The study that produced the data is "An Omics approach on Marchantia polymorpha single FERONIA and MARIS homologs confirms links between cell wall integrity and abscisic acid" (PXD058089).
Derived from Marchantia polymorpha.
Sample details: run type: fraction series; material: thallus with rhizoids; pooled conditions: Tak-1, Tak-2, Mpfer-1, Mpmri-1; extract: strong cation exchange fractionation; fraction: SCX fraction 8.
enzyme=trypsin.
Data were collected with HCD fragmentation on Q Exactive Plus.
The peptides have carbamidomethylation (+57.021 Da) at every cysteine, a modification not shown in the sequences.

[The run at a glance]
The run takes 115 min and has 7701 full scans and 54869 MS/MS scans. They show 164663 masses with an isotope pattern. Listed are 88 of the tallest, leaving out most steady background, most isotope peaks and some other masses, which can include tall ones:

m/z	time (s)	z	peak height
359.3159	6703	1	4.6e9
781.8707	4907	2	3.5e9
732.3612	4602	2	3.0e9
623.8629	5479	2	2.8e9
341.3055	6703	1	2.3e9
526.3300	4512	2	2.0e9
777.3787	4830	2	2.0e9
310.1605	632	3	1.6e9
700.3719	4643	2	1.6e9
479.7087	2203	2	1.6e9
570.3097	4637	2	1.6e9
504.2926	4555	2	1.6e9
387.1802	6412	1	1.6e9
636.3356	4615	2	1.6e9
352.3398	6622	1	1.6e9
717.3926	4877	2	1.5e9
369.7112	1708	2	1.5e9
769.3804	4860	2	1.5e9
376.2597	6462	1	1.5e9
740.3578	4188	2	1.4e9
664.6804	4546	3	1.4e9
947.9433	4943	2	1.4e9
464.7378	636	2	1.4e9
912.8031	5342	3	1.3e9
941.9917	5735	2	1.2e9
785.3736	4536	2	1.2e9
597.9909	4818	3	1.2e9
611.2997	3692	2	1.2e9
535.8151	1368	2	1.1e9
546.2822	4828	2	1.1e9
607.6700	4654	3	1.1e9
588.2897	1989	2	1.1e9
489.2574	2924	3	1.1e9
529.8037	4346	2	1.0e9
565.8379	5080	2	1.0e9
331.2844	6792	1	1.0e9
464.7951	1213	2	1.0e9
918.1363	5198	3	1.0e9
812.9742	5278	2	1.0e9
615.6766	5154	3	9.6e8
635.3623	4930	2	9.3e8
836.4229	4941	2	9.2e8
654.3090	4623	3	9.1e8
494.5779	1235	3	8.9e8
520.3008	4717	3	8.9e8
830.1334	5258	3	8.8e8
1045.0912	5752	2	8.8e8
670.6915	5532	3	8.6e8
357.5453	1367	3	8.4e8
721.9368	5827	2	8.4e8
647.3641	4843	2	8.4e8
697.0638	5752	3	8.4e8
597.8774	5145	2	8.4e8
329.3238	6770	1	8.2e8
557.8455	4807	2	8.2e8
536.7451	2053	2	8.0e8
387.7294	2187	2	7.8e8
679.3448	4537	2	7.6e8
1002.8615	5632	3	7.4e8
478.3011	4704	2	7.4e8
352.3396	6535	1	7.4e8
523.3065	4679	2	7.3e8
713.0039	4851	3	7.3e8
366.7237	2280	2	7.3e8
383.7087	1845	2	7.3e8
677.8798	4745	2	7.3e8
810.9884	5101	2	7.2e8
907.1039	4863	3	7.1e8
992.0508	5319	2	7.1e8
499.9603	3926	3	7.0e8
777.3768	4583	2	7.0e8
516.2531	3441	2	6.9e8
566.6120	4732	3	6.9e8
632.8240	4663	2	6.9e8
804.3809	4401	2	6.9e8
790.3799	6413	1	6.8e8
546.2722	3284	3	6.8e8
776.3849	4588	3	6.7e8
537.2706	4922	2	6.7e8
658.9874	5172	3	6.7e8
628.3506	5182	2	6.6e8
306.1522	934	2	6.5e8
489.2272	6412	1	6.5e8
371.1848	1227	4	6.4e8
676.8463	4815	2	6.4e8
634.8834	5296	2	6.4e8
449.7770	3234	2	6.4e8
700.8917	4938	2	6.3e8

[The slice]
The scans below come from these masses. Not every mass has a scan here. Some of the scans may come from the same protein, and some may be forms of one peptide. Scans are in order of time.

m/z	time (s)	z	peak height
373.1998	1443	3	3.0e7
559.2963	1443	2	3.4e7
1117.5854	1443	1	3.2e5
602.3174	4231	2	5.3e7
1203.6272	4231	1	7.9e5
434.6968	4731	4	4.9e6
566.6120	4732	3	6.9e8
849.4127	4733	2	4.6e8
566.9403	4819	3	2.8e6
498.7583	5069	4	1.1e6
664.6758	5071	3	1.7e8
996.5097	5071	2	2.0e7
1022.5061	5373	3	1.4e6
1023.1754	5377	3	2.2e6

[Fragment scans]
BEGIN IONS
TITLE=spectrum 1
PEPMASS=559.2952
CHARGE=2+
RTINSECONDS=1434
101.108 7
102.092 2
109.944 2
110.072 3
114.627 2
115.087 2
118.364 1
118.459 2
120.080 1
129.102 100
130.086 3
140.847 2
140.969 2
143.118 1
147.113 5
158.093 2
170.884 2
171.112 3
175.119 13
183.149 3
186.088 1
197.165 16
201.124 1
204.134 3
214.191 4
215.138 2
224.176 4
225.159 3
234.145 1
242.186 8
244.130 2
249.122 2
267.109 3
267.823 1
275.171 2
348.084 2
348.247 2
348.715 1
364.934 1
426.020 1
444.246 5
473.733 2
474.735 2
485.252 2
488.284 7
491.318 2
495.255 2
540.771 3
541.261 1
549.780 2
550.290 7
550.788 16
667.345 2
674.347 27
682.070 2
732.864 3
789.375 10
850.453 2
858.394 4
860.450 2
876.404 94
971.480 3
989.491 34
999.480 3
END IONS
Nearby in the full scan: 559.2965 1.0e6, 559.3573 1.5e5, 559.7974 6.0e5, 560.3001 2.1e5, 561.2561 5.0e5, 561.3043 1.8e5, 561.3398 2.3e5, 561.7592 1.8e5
Fragment annotation: 175.119 y1; 488.284 y4; 674.347 y6; 789.375 y7; 876.404 y8; 989.491 y9; 242.186 b2; 444.246 b4; 158.093 y1-NH3; 858.394 y8-H2O; 971.480 y9-H2O; 224.176 b2-H2O; 225.159 b2-NH3; 101.108 a1; 214.191 a2; 550.290 precursor-H2O²⁺; 550.788 precursor-NH3²⁺; 201.124 int. IS
Suggested sequence: KISDGEALER [confident, 99%]
Protein: Uncharacterized protein (AXG93_2294s1090, A0A176WFB3)

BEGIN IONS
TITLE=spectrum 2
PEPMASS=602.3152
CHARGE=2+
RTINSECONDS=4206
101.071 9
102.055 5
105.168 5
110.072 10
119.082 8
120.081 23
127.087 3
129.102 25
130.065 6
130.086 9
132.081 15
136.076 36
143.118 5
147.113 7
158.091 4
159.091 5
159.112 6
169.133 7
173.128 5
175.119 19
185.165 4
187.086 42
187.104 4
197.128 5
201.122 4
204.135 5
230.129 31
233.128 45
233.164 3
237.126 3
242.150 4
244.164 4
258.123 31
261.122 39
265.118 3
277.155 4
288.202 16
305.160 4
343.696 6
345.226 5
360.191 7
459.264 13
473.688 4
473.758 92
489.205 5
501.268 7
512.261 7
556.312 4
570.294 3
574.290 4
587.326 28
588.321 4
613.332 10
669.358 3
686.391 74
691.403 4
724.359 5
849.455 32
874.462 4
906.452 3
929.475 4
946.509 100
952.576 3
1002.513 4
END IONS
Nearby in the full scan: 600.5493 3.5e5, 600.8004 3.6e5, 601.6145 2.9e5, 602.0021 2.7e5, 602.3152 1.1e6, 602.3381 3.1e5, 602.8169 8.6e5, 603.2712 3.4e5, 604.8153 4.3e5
Fragment annotation: 175.119 y1; 288.202 y2; 345.226 y3; 459.264 y4; 587.326 y5; 686.391 y6; 343.696 y6²⁺; 849.455 y7; 946.509 y8; 473.758 y8²⁺; 258.123 b2; 158.091 y1-NH3; 570.294 y5-NH3; 929.475 y8-NH3; 230.129 a2; 233.128 int. PY-CO; 261.122 int. PY; 360.191 int. PYV; 101.071 imm(Q); 136.076 imm(Y); 159.091 imm(W)
Suggested sequence: AWPYVQNGLR [confident, 99%]
Protein: Uncharacterized protein (AXG93_2294s1090, A0A176WFB3)

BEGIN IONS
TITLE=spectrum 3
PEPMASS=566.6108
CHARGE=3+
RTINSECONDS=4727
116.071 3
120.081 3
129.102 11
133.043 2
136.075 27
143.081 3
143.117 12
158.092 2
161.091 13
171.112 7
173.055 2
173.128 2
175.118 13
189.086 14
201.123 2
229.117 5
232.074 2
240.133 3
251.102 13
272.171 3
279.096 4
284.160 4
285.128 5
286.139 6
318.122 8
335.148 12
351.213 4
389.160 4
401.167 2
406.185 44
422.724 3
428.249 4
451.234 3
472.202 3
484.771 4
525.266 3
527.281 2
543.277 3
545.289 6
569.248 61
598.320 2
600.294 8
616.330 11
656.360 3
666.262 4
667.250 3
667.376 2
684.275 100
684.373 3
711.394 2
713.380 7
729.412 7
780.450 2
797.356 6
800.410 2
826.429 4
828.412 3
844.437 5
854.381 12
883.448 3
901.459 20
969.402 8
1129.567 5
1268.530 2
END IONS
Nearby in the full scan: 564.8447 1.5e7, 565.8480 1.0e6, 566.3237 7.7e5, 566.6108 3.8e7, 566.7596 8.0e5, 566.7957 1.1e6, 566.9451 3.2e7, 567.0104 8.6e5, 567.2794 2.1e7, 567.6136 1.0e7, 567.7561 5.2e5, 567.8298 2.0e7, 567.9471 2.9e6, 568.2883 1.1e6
Fragment annotation: 175.118 y1; 335.148 y2; 406.185 y3; 569.248 y4; 285.128 y4²⁺; 684.275 y5; 797.356 y6; 854.381 y7; 969.402 y8; 189.086 b2; 545.289 b5; 616.330 b6; 729.412 b7; 844.437 b8; 422.724 b8²⁺; 901.459 b9; 451.234 b9²⁺; 1129.567 b11; 158.092 y1-NH3; 318.122 y2-NH3; 389.160 y3-NH3; 666.262 y5-H2O; 667.250 y5-NH3; 284.160 b3-H2O; 527.281 b5-H2O; 598.320 b6-H2O; 711.394 b7-H2O; 826.429 b8-H2O; 883.448 b9-H2O; 161.091 a2; 143.117 int. GL-CO; 171.112 int. GL; 173.055 int. DG; 173.128 int. SI-CO; 201.123 int. SI; 229.117 int. LD; 232.074 int. AC; 251.102 int. DY-CO; 279.096 int. DY; 286.139 int. LDG; 401.167 int. DGLD; 428.249 int. IKDA; 133.043 imm(C(cam)); 136.075 imm(Y)
Suggested sequence: TSIKDALDGLDYACR [confident, 99%]
Protein: Uncharacterized protein (AXG93_2294s1090, A0A176WFB3)

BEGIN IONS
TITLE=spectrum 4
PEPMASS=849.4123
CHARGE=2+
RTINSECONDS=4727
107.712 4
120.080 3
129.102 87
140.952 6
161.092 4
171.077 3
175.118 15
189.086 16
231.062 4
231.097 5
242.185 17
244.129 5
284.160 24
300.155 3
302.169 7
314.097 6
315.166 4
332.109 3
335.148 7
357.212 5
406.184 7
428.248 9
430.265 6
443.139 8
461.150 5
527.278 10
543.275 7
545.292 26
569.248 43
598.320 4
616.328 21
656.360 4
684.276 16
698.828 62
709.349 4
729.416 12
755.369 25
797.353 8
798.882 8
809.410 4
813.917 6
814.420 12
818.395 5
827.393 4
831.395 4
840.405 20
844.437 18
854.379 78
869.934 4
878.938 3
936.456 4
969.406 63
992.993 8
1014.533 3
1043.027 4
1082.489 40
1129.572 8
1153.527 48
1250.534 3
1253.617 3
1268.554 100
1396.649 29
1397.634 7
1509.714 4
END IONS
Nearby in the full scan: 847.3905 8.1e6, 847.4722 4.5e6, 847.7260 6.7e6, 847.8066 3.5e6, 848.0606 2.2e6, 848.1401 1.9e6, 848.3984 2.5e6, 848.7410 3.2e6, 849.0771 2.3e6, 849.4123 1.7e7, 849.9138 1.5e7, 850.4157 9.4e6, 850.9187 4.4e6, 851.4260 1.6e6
Same neutral mass as scan 3, at another charge and at about the same time. The peaks in common include that scan's y1, y2, y3, y4, y5, y6, y7 and y8.
Fragment annotation: 175.118 y1; 335.148 y2; 406.184 y3; 569.248 y4; 684.276 y5; 797.353 y6; 854.379 y7; 969.406 y8; 1082.489 y9; 1153.527 y10; 1268.554 y11; 1396.649 y12; 698.828 y12²⁺; 755.369 y13²⁺; 798.882 y14²⁺; 189.086 b2; 302.169 b3; 430.265 b4; 545.292 b5; 616.328 b6; 729.416 b7; 844.437 b8; 1129.572 b11; 1250.534 y11-H2O; 171.077 b2-H2O; 284.160 b3-H2O; 527.278 b5-H2O; 598.320 b6-H2O; 161.092 a2; 840.405 precursor-H2O²⁺; 242.185 int. IK; 244.129 int. KD; 300.155 int. DAL; 315.166 int. KDA; 357.212 int. IKD; 428.248 int. IKDA
Suggested sequence: TSIKDALDGLDYACR [confident, 99%]
Protein: Uncharacterized protein (AXG93_2294s1090, A0A176WFB3)

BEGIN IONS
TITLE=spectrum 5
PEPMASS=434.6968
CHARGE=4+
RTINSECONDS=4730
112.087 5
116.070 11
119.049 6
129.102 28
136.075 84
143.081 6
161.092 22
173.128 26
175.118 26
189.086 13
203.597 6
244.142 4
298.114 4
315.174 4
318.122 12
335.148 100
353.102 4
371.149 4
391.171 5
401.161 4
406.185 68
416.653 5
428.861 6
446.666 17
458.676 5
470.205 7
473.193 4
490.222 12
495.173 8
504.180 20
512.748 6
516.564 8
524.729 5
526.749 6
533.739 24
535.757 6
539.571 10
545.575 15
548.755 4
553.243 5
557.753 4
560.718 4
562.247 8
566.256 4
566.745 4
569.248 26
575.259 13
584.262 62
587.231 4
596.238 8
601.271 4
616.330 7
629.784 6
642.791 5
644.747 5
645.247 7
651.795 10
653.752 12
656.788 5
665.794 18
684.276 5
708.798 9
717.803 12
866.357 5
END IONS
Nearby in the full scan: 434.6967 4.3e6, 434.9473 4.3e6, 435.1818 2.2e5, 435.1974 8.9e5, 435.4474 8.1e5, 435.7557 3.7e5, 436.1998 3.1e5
Relative to scan 3, this peptide measures about 37.95 Da heavier. Shared peaks include that scan's b2, b6, y1, y2, y3, y4 and y5. Moved by the same mass, divided by the ion's charge: that scan's b9²⁺ to 470.205.
Fragment annotation: 175.118 y1; 335.148 y2; 406.185 y3; 203.597 y3²⁺; 569.248 y4; 684.276 y5; 504.180 y8²⁺; 560.718 y9²⁺; 596.238 y10²⁺; 653.752 y11²⁺; 717.803 y12²⁺; 516.564 y13³⁺; 545.575 y14³⁺; 189.086 b2; 616.330 b6; 470.205 b9²⁺; 526.749 b10²⁺; 584.262 b11²⁺; 665.794 b12²⁺; 318.122 y2-NH3; 495.173 y8-H2O²⁺; 587.231 y10-H2O²⁺; 644.747 y11-H2O²⁺; 645.247 y11-NH3²⁺; 708.798 y12-H2O²⁺; 575.259 b11-H2O²⁺; 656.788 b12-H2O²⁺; 161.092 a2; 112.087 imm(R-NH3); 136.075 imm(Y)
Suggested sequence: TSIKDALDGLDYACR and a calcium ion in place of two protons (+37.947 Da), position not fixed by the fragments [fairly confident, 90%]
Protein: Uncharacterized protein (AXG93_2294s1090, A0A176WFB3)

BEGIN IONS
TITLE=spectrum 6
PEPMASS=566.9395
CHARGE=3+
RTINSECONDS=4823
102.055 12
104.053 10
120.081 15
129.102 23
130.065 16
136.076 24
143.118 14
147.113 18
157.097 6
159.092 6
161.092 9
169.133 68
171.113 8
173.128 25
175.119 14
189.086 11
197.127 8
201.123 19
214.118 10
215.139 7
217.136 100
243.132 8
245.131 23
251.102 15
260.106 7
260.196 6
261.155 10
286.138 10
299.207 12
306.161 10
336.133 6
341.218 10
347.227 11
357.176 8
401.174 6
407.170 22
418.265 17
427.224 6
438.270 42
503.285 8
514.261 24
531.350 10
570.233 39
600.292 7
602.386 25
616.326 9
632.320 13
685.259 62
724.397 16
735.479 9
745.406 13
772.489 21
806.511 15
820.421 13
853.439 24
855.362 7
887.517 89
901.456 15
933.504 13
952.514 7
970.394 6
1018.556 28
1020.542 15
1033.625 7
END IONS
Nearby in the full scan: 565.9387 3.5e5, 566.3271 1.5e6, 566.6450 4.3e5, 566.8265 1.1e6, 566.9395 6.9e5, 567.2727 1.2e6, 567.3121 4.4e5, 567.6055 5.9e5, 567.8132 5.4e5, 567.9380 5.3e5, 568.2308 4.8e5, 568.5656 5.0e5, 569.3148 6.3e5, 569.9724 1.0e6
Fragment annotation: -
Suggested sequence: unknown

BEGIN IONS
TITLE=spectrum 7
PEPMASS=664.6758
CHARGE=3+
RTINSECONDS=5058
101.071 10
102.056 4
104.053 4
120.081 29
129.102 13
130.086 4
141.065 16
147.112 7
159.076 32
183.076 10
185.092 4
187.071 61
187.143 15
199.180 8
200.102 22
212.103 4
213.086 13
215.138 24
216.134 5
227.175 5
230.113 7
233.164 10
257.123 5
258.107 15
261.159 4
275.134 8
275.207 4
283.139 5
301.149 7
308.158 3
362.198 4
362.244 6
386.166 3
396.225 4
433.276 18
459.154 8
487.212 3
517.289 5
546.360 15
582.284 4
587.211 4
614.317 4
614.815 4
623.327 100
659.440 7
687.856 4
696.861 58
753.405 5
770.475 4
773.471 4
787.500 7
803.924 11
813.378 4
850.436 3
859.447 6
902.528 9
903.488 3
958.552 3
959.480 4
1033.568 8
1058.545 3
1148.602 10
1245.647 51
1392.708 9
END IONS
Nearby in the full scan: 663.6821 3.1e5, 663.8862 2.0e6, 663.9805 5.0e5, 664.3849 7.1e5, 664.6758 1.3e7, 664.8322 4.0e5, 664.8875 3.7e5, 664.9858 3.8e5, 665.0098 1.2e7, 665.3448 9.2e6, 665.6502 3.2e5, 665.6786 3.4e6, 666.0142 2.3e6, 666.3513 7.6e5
Fragment annotation: 147.112 y1; 275.207 y2; 362.244 y3; 433.276 y4; 546.360 y5; 659.440 y6; 787.500 y7; 902.528 y8; 1033.568 y9; 517.289 y9²⁺; 1148.602 y10; 1245.647 y11; 623.327 y11²⁺; 1392.708 y12; 696.861 y12²⁺; 753.405 y13²⁺; 803.924 y14²⁺; 187.071 b2; 258.107 b3; 386.166 b4; 487.212 b5; 129.102 y1-H2O; 130.086 y1-NH3; 770.475 y7-NH3; 614.317 y11-H2O²⁺; 614.815 y11-NH3²⁺; 687.856 y12-H2O²⁺; 859.447 y15-NH3²⁺; 959.480 y17-NH3²⁺; 582.284 b6-H2O; 159.076 a2; 230.113 a3; 185.092 int. PD-CO; 187.143 int. TL-CO; 199.180 int. LI-CO; 200.102 int. AQ; 213.086 int. PD; 215.138 int. TL; 216.134 int. SK; 227.175 int. LI; 233.164 int. LF-CO; 261.159 int. LF; 283.139 int. AQT-H2O; 301.149 int. AQT; 459.154 int. PDMD; 587.211 int. PDMDQ; 101.071 imm(Q); 102.056 imm(E); 104.053 imm(M); 120.081 imm(F)
Suggested sequence: GEAQTLFPDMDQLIASKK [confident, 99%]
Protein: Uncharacterized protein (AXG93_2294s1090, A0A176WFB3)

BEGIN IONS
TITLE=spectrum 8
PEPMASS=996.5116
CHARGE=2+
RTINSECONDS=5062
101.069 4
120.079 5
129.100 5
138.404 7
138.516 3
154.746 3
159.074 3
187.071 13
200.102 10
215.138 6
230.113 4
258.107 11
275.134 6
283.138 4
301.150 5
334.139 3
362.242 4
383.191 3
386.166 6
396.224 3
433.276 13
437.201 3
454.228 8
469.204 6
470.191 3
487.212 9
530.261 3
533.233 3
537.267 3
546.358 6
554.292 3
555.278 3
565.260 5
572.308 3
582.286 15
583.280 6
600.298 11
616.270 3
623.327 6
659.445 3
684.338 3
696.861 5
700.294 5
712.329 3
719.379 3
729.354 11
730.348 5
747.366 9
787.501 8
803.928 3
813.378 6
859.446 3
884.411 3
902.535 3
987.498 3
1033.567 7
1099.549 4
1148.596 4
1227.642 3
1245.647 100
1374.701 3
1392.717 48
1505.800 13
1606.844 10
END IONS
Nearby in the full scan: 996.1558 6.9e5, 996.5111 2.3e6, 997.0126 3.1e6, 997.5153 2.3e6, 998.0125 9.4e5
The same neutral mass as scan 7, at another charge and at about the same time. Recurring here: scan 7's y8, y9, y10, y11, y11²⁺, y12, y12²⁺ and y14²⁺.
Fragment annotation: 362.242 y3; 433.276 y4; 546.358 y5; 659.445 y6; 787.501 y7; 902.535 y8; 1033.567 y9; 1148.596 y10; 1245.647 y11; 623.327 y11²⁺; 1392.717 y12; 696.861 y12²⁺; 1505.800 y13; 1606.844 y14; 803.928 y14²⁺; 187.071 b2; 258.107 b3; 386.166 b4; 487.212 b5; 600.298 b6; 747.366 b7; 1227.642 y11-H2O; 1374.701 y12-H2O; 859.446 y15-NH3²⁺; 469.204 b5-H2O; 470.191 b5-NH3; 582.286 b6-H2O; 729.354 b7-H2O; 159.074 a2; 230.113 a3; 987.498 precursor-H2O²⁺; 200.102 int. AQ; 215.138 int. TL; 283.138 int. AQT-H2O; 301.150 int. AQT; 700.294 int. PDMDQL; 101.069 imm(Q); 120.079 imm(F)
Suggested sequence: GEAQTLFPDMDQLIASKK [confident, 99%]
Protein: Uncharacterized protein (AXG93_2294s1090, A0A176WFB3)

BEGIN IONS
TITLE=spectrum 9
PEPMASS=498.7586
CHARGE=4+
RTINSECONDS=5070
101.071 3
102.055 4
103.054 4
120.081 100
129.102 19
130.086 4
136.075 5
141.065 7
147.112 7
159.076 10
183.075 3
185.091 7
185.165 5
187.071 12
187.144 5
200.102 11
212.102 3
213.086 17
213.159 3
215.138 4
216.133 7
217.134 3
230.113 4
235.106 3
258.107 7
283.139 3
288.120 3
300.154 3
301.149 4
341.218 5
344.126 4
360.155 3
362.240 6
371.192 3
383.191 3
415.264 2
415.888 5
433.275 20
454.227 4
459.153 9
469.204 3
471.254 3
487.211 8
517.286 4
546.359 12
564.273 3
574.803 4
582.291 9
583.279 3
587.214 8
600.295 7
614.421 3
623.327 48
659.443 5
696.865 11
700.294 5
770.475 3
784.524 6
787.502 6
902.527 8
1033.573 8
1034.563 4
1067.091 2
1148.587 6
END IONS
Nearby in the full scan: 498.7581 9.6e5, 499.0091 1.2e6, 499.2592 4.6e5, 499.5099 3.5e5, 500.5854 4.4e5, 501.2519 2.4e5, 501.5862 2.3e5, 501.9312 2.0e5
The same neutral mass as scan 7, at another charge and at about the same time. Recurring here: scan 7's y6, y7, y8, y9, y9²⁺, y10, y11²⁺ and y12²⁺.
Fragment annotation: 147.112 y1; 362.240 y3; 433.275 y4; 546.359 y5; 659.443 y6; 787.502 y7; 902.527 y8; 1033.573 y9; 517.286 y9²⁺; 1148.587 y10; 574.803 y10²⁺; 623.327 y11²⁺; 415.888 y11³⁺; 696.865 y12²⁺; 187.071 b2; 258.107 b3; 487.211 b5; 600.295 b6; 129.102 y1-H2O; 130.086 y1-NH3; 415.264 y4-H2O; 770.475 y7-NH3; 469.204 b5-H2O; 582.291 b6-H2O; 583.279 b6-NH3; 159.076 a2; 230.113 a3; 185.091 int. PD-CO; 187.144 int. TL-CO; 200.102 int. AQ; 213.086 int. PD; 215.138 int. TL; 216.133 int. SK; 283.139 int. AQT-H2O; 301.149 int. AQT; 344.126 int. PDM; 360.155 int. FPD; 459.153 int. PDMD; 587.214 int. PDMDQ; 700.294 int. PDMDQL; 101.071 imm(Q); 102.055 imm(E); 120.081 imm(F)
Suggested sequence: GEAQTLFPDMDQLIASKK [confident, 99%]
Protein: Uncharacterized protein (AXG93_2294s1090, A0A176WFB3)

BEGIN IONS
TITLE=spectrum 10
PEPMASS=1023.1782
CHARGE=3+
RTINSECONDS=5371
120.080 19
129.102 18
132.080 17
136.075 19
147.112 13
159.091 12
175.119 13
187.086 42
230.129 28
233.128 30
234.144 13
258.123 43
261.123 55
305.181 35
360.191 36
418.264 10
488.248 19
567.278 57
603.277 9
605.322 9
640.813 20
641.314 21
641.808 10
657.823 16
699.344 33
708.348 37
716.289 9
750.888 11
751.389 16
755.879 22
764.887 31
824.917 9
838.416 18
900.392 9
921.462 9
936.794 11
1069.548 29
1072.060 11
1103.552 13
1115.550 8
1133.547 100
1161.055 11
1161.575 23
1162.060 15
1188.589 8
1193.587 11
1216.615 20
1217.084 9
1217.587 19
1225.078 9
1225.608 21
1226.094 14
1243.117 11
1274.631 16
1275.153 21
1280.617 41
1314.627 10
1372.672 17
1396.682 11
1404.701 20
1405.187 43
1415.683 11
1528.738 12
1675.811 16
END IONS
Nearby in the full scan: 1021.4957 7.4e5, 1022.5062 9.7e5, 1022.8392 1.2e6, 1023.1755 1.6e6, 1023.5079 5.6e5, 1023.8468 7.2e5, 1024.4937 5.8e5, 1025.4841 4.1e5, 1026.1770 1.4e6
Fragment annotation: 147.112 y1; 234.144 y2; 305.181 y3; 418.264 y4; 921.462 y8; 1133.547 y10; 567.278 y10²⁺; 1280.617 y11; 640.813 y11²⁺; 1103.552 y20²⁺; 1274.631 y23²⁺; 1404.701 y25²⁺; 936.794 y25³⁺; 258.123 b2; 1372.672 b12; 129.102 y1-H2O; 1069.548 y10-CH4SO; 1115.550 y10-H2O; 1216.615 y11-CH4SO; 838.416 y15-H2O²⁺; 900.392 b8-NH3; 1225.608 b11-H2O; 230.129 a2; 233.128 int. PY-CO; 261.123 int. PY; 360.191 int. PYV; 488.248 int. PYVQ; 603.277 int. PYVQN[Deamidated]; 716.289 int. PDM[Oxidation]DQL; 120.080 imm(F); 136.075 imm(Y); 159.091 imm(W); 641.314 y11²⁺ iso1
Suggested sequence: AWPYVQN[Deamidated]GLRGEAQTLFPDM[Oxidation]DQLIASK picked at isotope +2 [fairly confident, 85%] or something else [doubtful, 15%]
Protein: Uncharacterized protein (AXG93_2294s1090, A0A176WFB3)

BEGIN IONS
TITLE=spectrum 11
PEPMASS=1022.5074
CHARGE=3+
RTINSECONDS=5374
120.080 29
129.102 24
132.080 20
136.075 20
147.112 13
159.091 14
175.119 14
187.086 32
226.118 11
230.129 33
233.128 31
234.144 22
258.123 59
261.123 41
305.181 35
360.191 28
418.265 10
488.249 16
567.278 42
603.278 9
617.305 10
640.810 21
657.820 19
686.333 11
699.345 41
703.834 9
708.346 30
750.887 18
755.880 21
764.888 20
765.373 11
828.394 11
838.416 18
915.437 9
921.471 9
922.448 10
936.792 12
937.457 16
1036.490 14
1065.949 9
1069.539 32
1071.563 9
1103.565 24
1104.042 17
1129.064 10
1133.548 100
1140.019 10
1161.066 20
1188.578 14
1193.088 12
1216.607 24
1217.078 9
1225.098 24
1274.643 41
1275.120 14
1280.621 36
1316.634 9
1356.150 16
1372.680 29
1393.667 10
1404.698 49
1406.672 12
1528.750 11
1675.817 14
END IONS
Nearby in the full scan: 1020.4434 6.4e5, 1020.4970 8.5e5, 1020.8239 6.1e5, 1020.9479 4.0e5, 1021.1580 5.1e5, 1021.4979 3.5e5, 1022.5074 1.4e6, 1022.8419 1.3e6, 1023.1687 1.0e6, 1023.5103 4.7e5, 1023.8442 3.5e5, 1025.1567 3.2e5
Relative to scan 2, the neutral mass is about 1861.88 Da heavier. The peaks in common include scan 2's b2. Moved by the same mass, divided by the ion's charge: that scan's y6²⁺ to 1274.643 (y23²⁺ here), y8²⁺ to 1404.698 (y25²⁺ here).
Fragment annotation: 147.112 y1; 234.144 y2; 305.181 y3; 418.265 y4; 921.471 y8; 1036.490 y9; 1133.548 y10; 567.278 y10²⁺; 1280.621 y11; 640.810 y11²⁺; 1103.565 y20²⁺; 1161.066 y21²⁺; 1225.098 y22²⁺; 1274.643 y23²⁺; 1356.150 y24²⁺; 1404.698 y25²⁺; 258.123 b2; 617.305 b5; 1372.680 b12; 129.102 y1-H2O; 1675.817 y15-H2O; 838.416 y15-H2O²⁺; 1071.563 y20-CH4SO²⁺; 1216.607 y22-NH3²⁺; 828.394 b15-NH3²⁺; 230.129 a2; 233.128 int. PY-CO; 261.123 int. PY; 360.191 int. PYV; 488.249 int. PYVQ; 603.278 int. PYVQN[Deamidated]; 120.080 imm(F); 136.075 imm(Y); 159.091 imm(W)
Suggested sequence: AWPYVQN[Deamidated]GLRGEAQTLFPDM[Oxidation]DQLIASK [fairly confident, 90%]
Protein: Uncharacterized protein (AXG93_2294s1090, A0A176WFB3)

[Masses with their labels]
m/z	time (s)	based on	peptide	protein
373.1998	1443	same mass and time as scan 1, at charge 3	KISDGEALER	Uncharacterized protein (A0A176WFB3)
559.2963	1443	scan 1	KISDGEALER	Uncharacterized protein (A0A176WFB3)
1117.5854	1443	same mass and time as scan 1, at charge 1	KISDGEALER	Uncharacterized protein (A0A176WFB3)
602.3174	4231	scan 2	AWPYVQNGLR	Uncharacterized protein (A0A176WFB3)
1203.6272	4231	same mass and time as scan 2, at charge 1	AWPYVQNGLR	Uncharacterized protein (A0A176WFB3)
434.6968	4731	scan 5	TSIKDALDGLDYACR with a calcium ion in place of two protons (+37.947 Da); the site is not settled	Uncharacterized protein (A0A176WFB3)
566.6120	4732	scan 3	TSIKDALDGLDYACR	Uncharacterized protein (A0A176WFB3)
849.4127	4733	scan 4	TSIKDALDGLDYACR	Uncharacterized protein (A0A176WFB3)
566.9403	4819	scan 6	no label	-
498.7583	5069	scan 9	GEAQTLFPDMDQLIASKK	Uncharacterized protein (A0A176WFB3)
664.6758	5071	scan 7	GEAQTLFPDMDQLIASKK	Uncharacterized protein (A0A176WFB3)
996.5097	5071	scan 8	GEAQTLFPDMDQLIASKK	Uncharacterized protein (A0A176WFB3)
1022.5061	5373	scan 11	AWPYVQN[Deamidated]GLRGEAQTLFPDM[Oxidation]DQLIASK	Uncharacterized protein (A0A176WFB3)
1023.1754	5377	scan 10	AWPYVQN[Deamidated]GLRGEAQTLFPDM[Oxidation]DQLIASK picked at isotope +2	Uncharacterized protein (A0A176WFB3)

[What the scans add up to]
- Scans 1, 2, 3, 4, 5, 7, 8, 9, 10 and 11: 5 peptides of Uncharacterized protein (AXG93_2294s1090, A0A176WFB3). These scans cover residues 119-128, 147-174 and 187-201 of its 227 residues.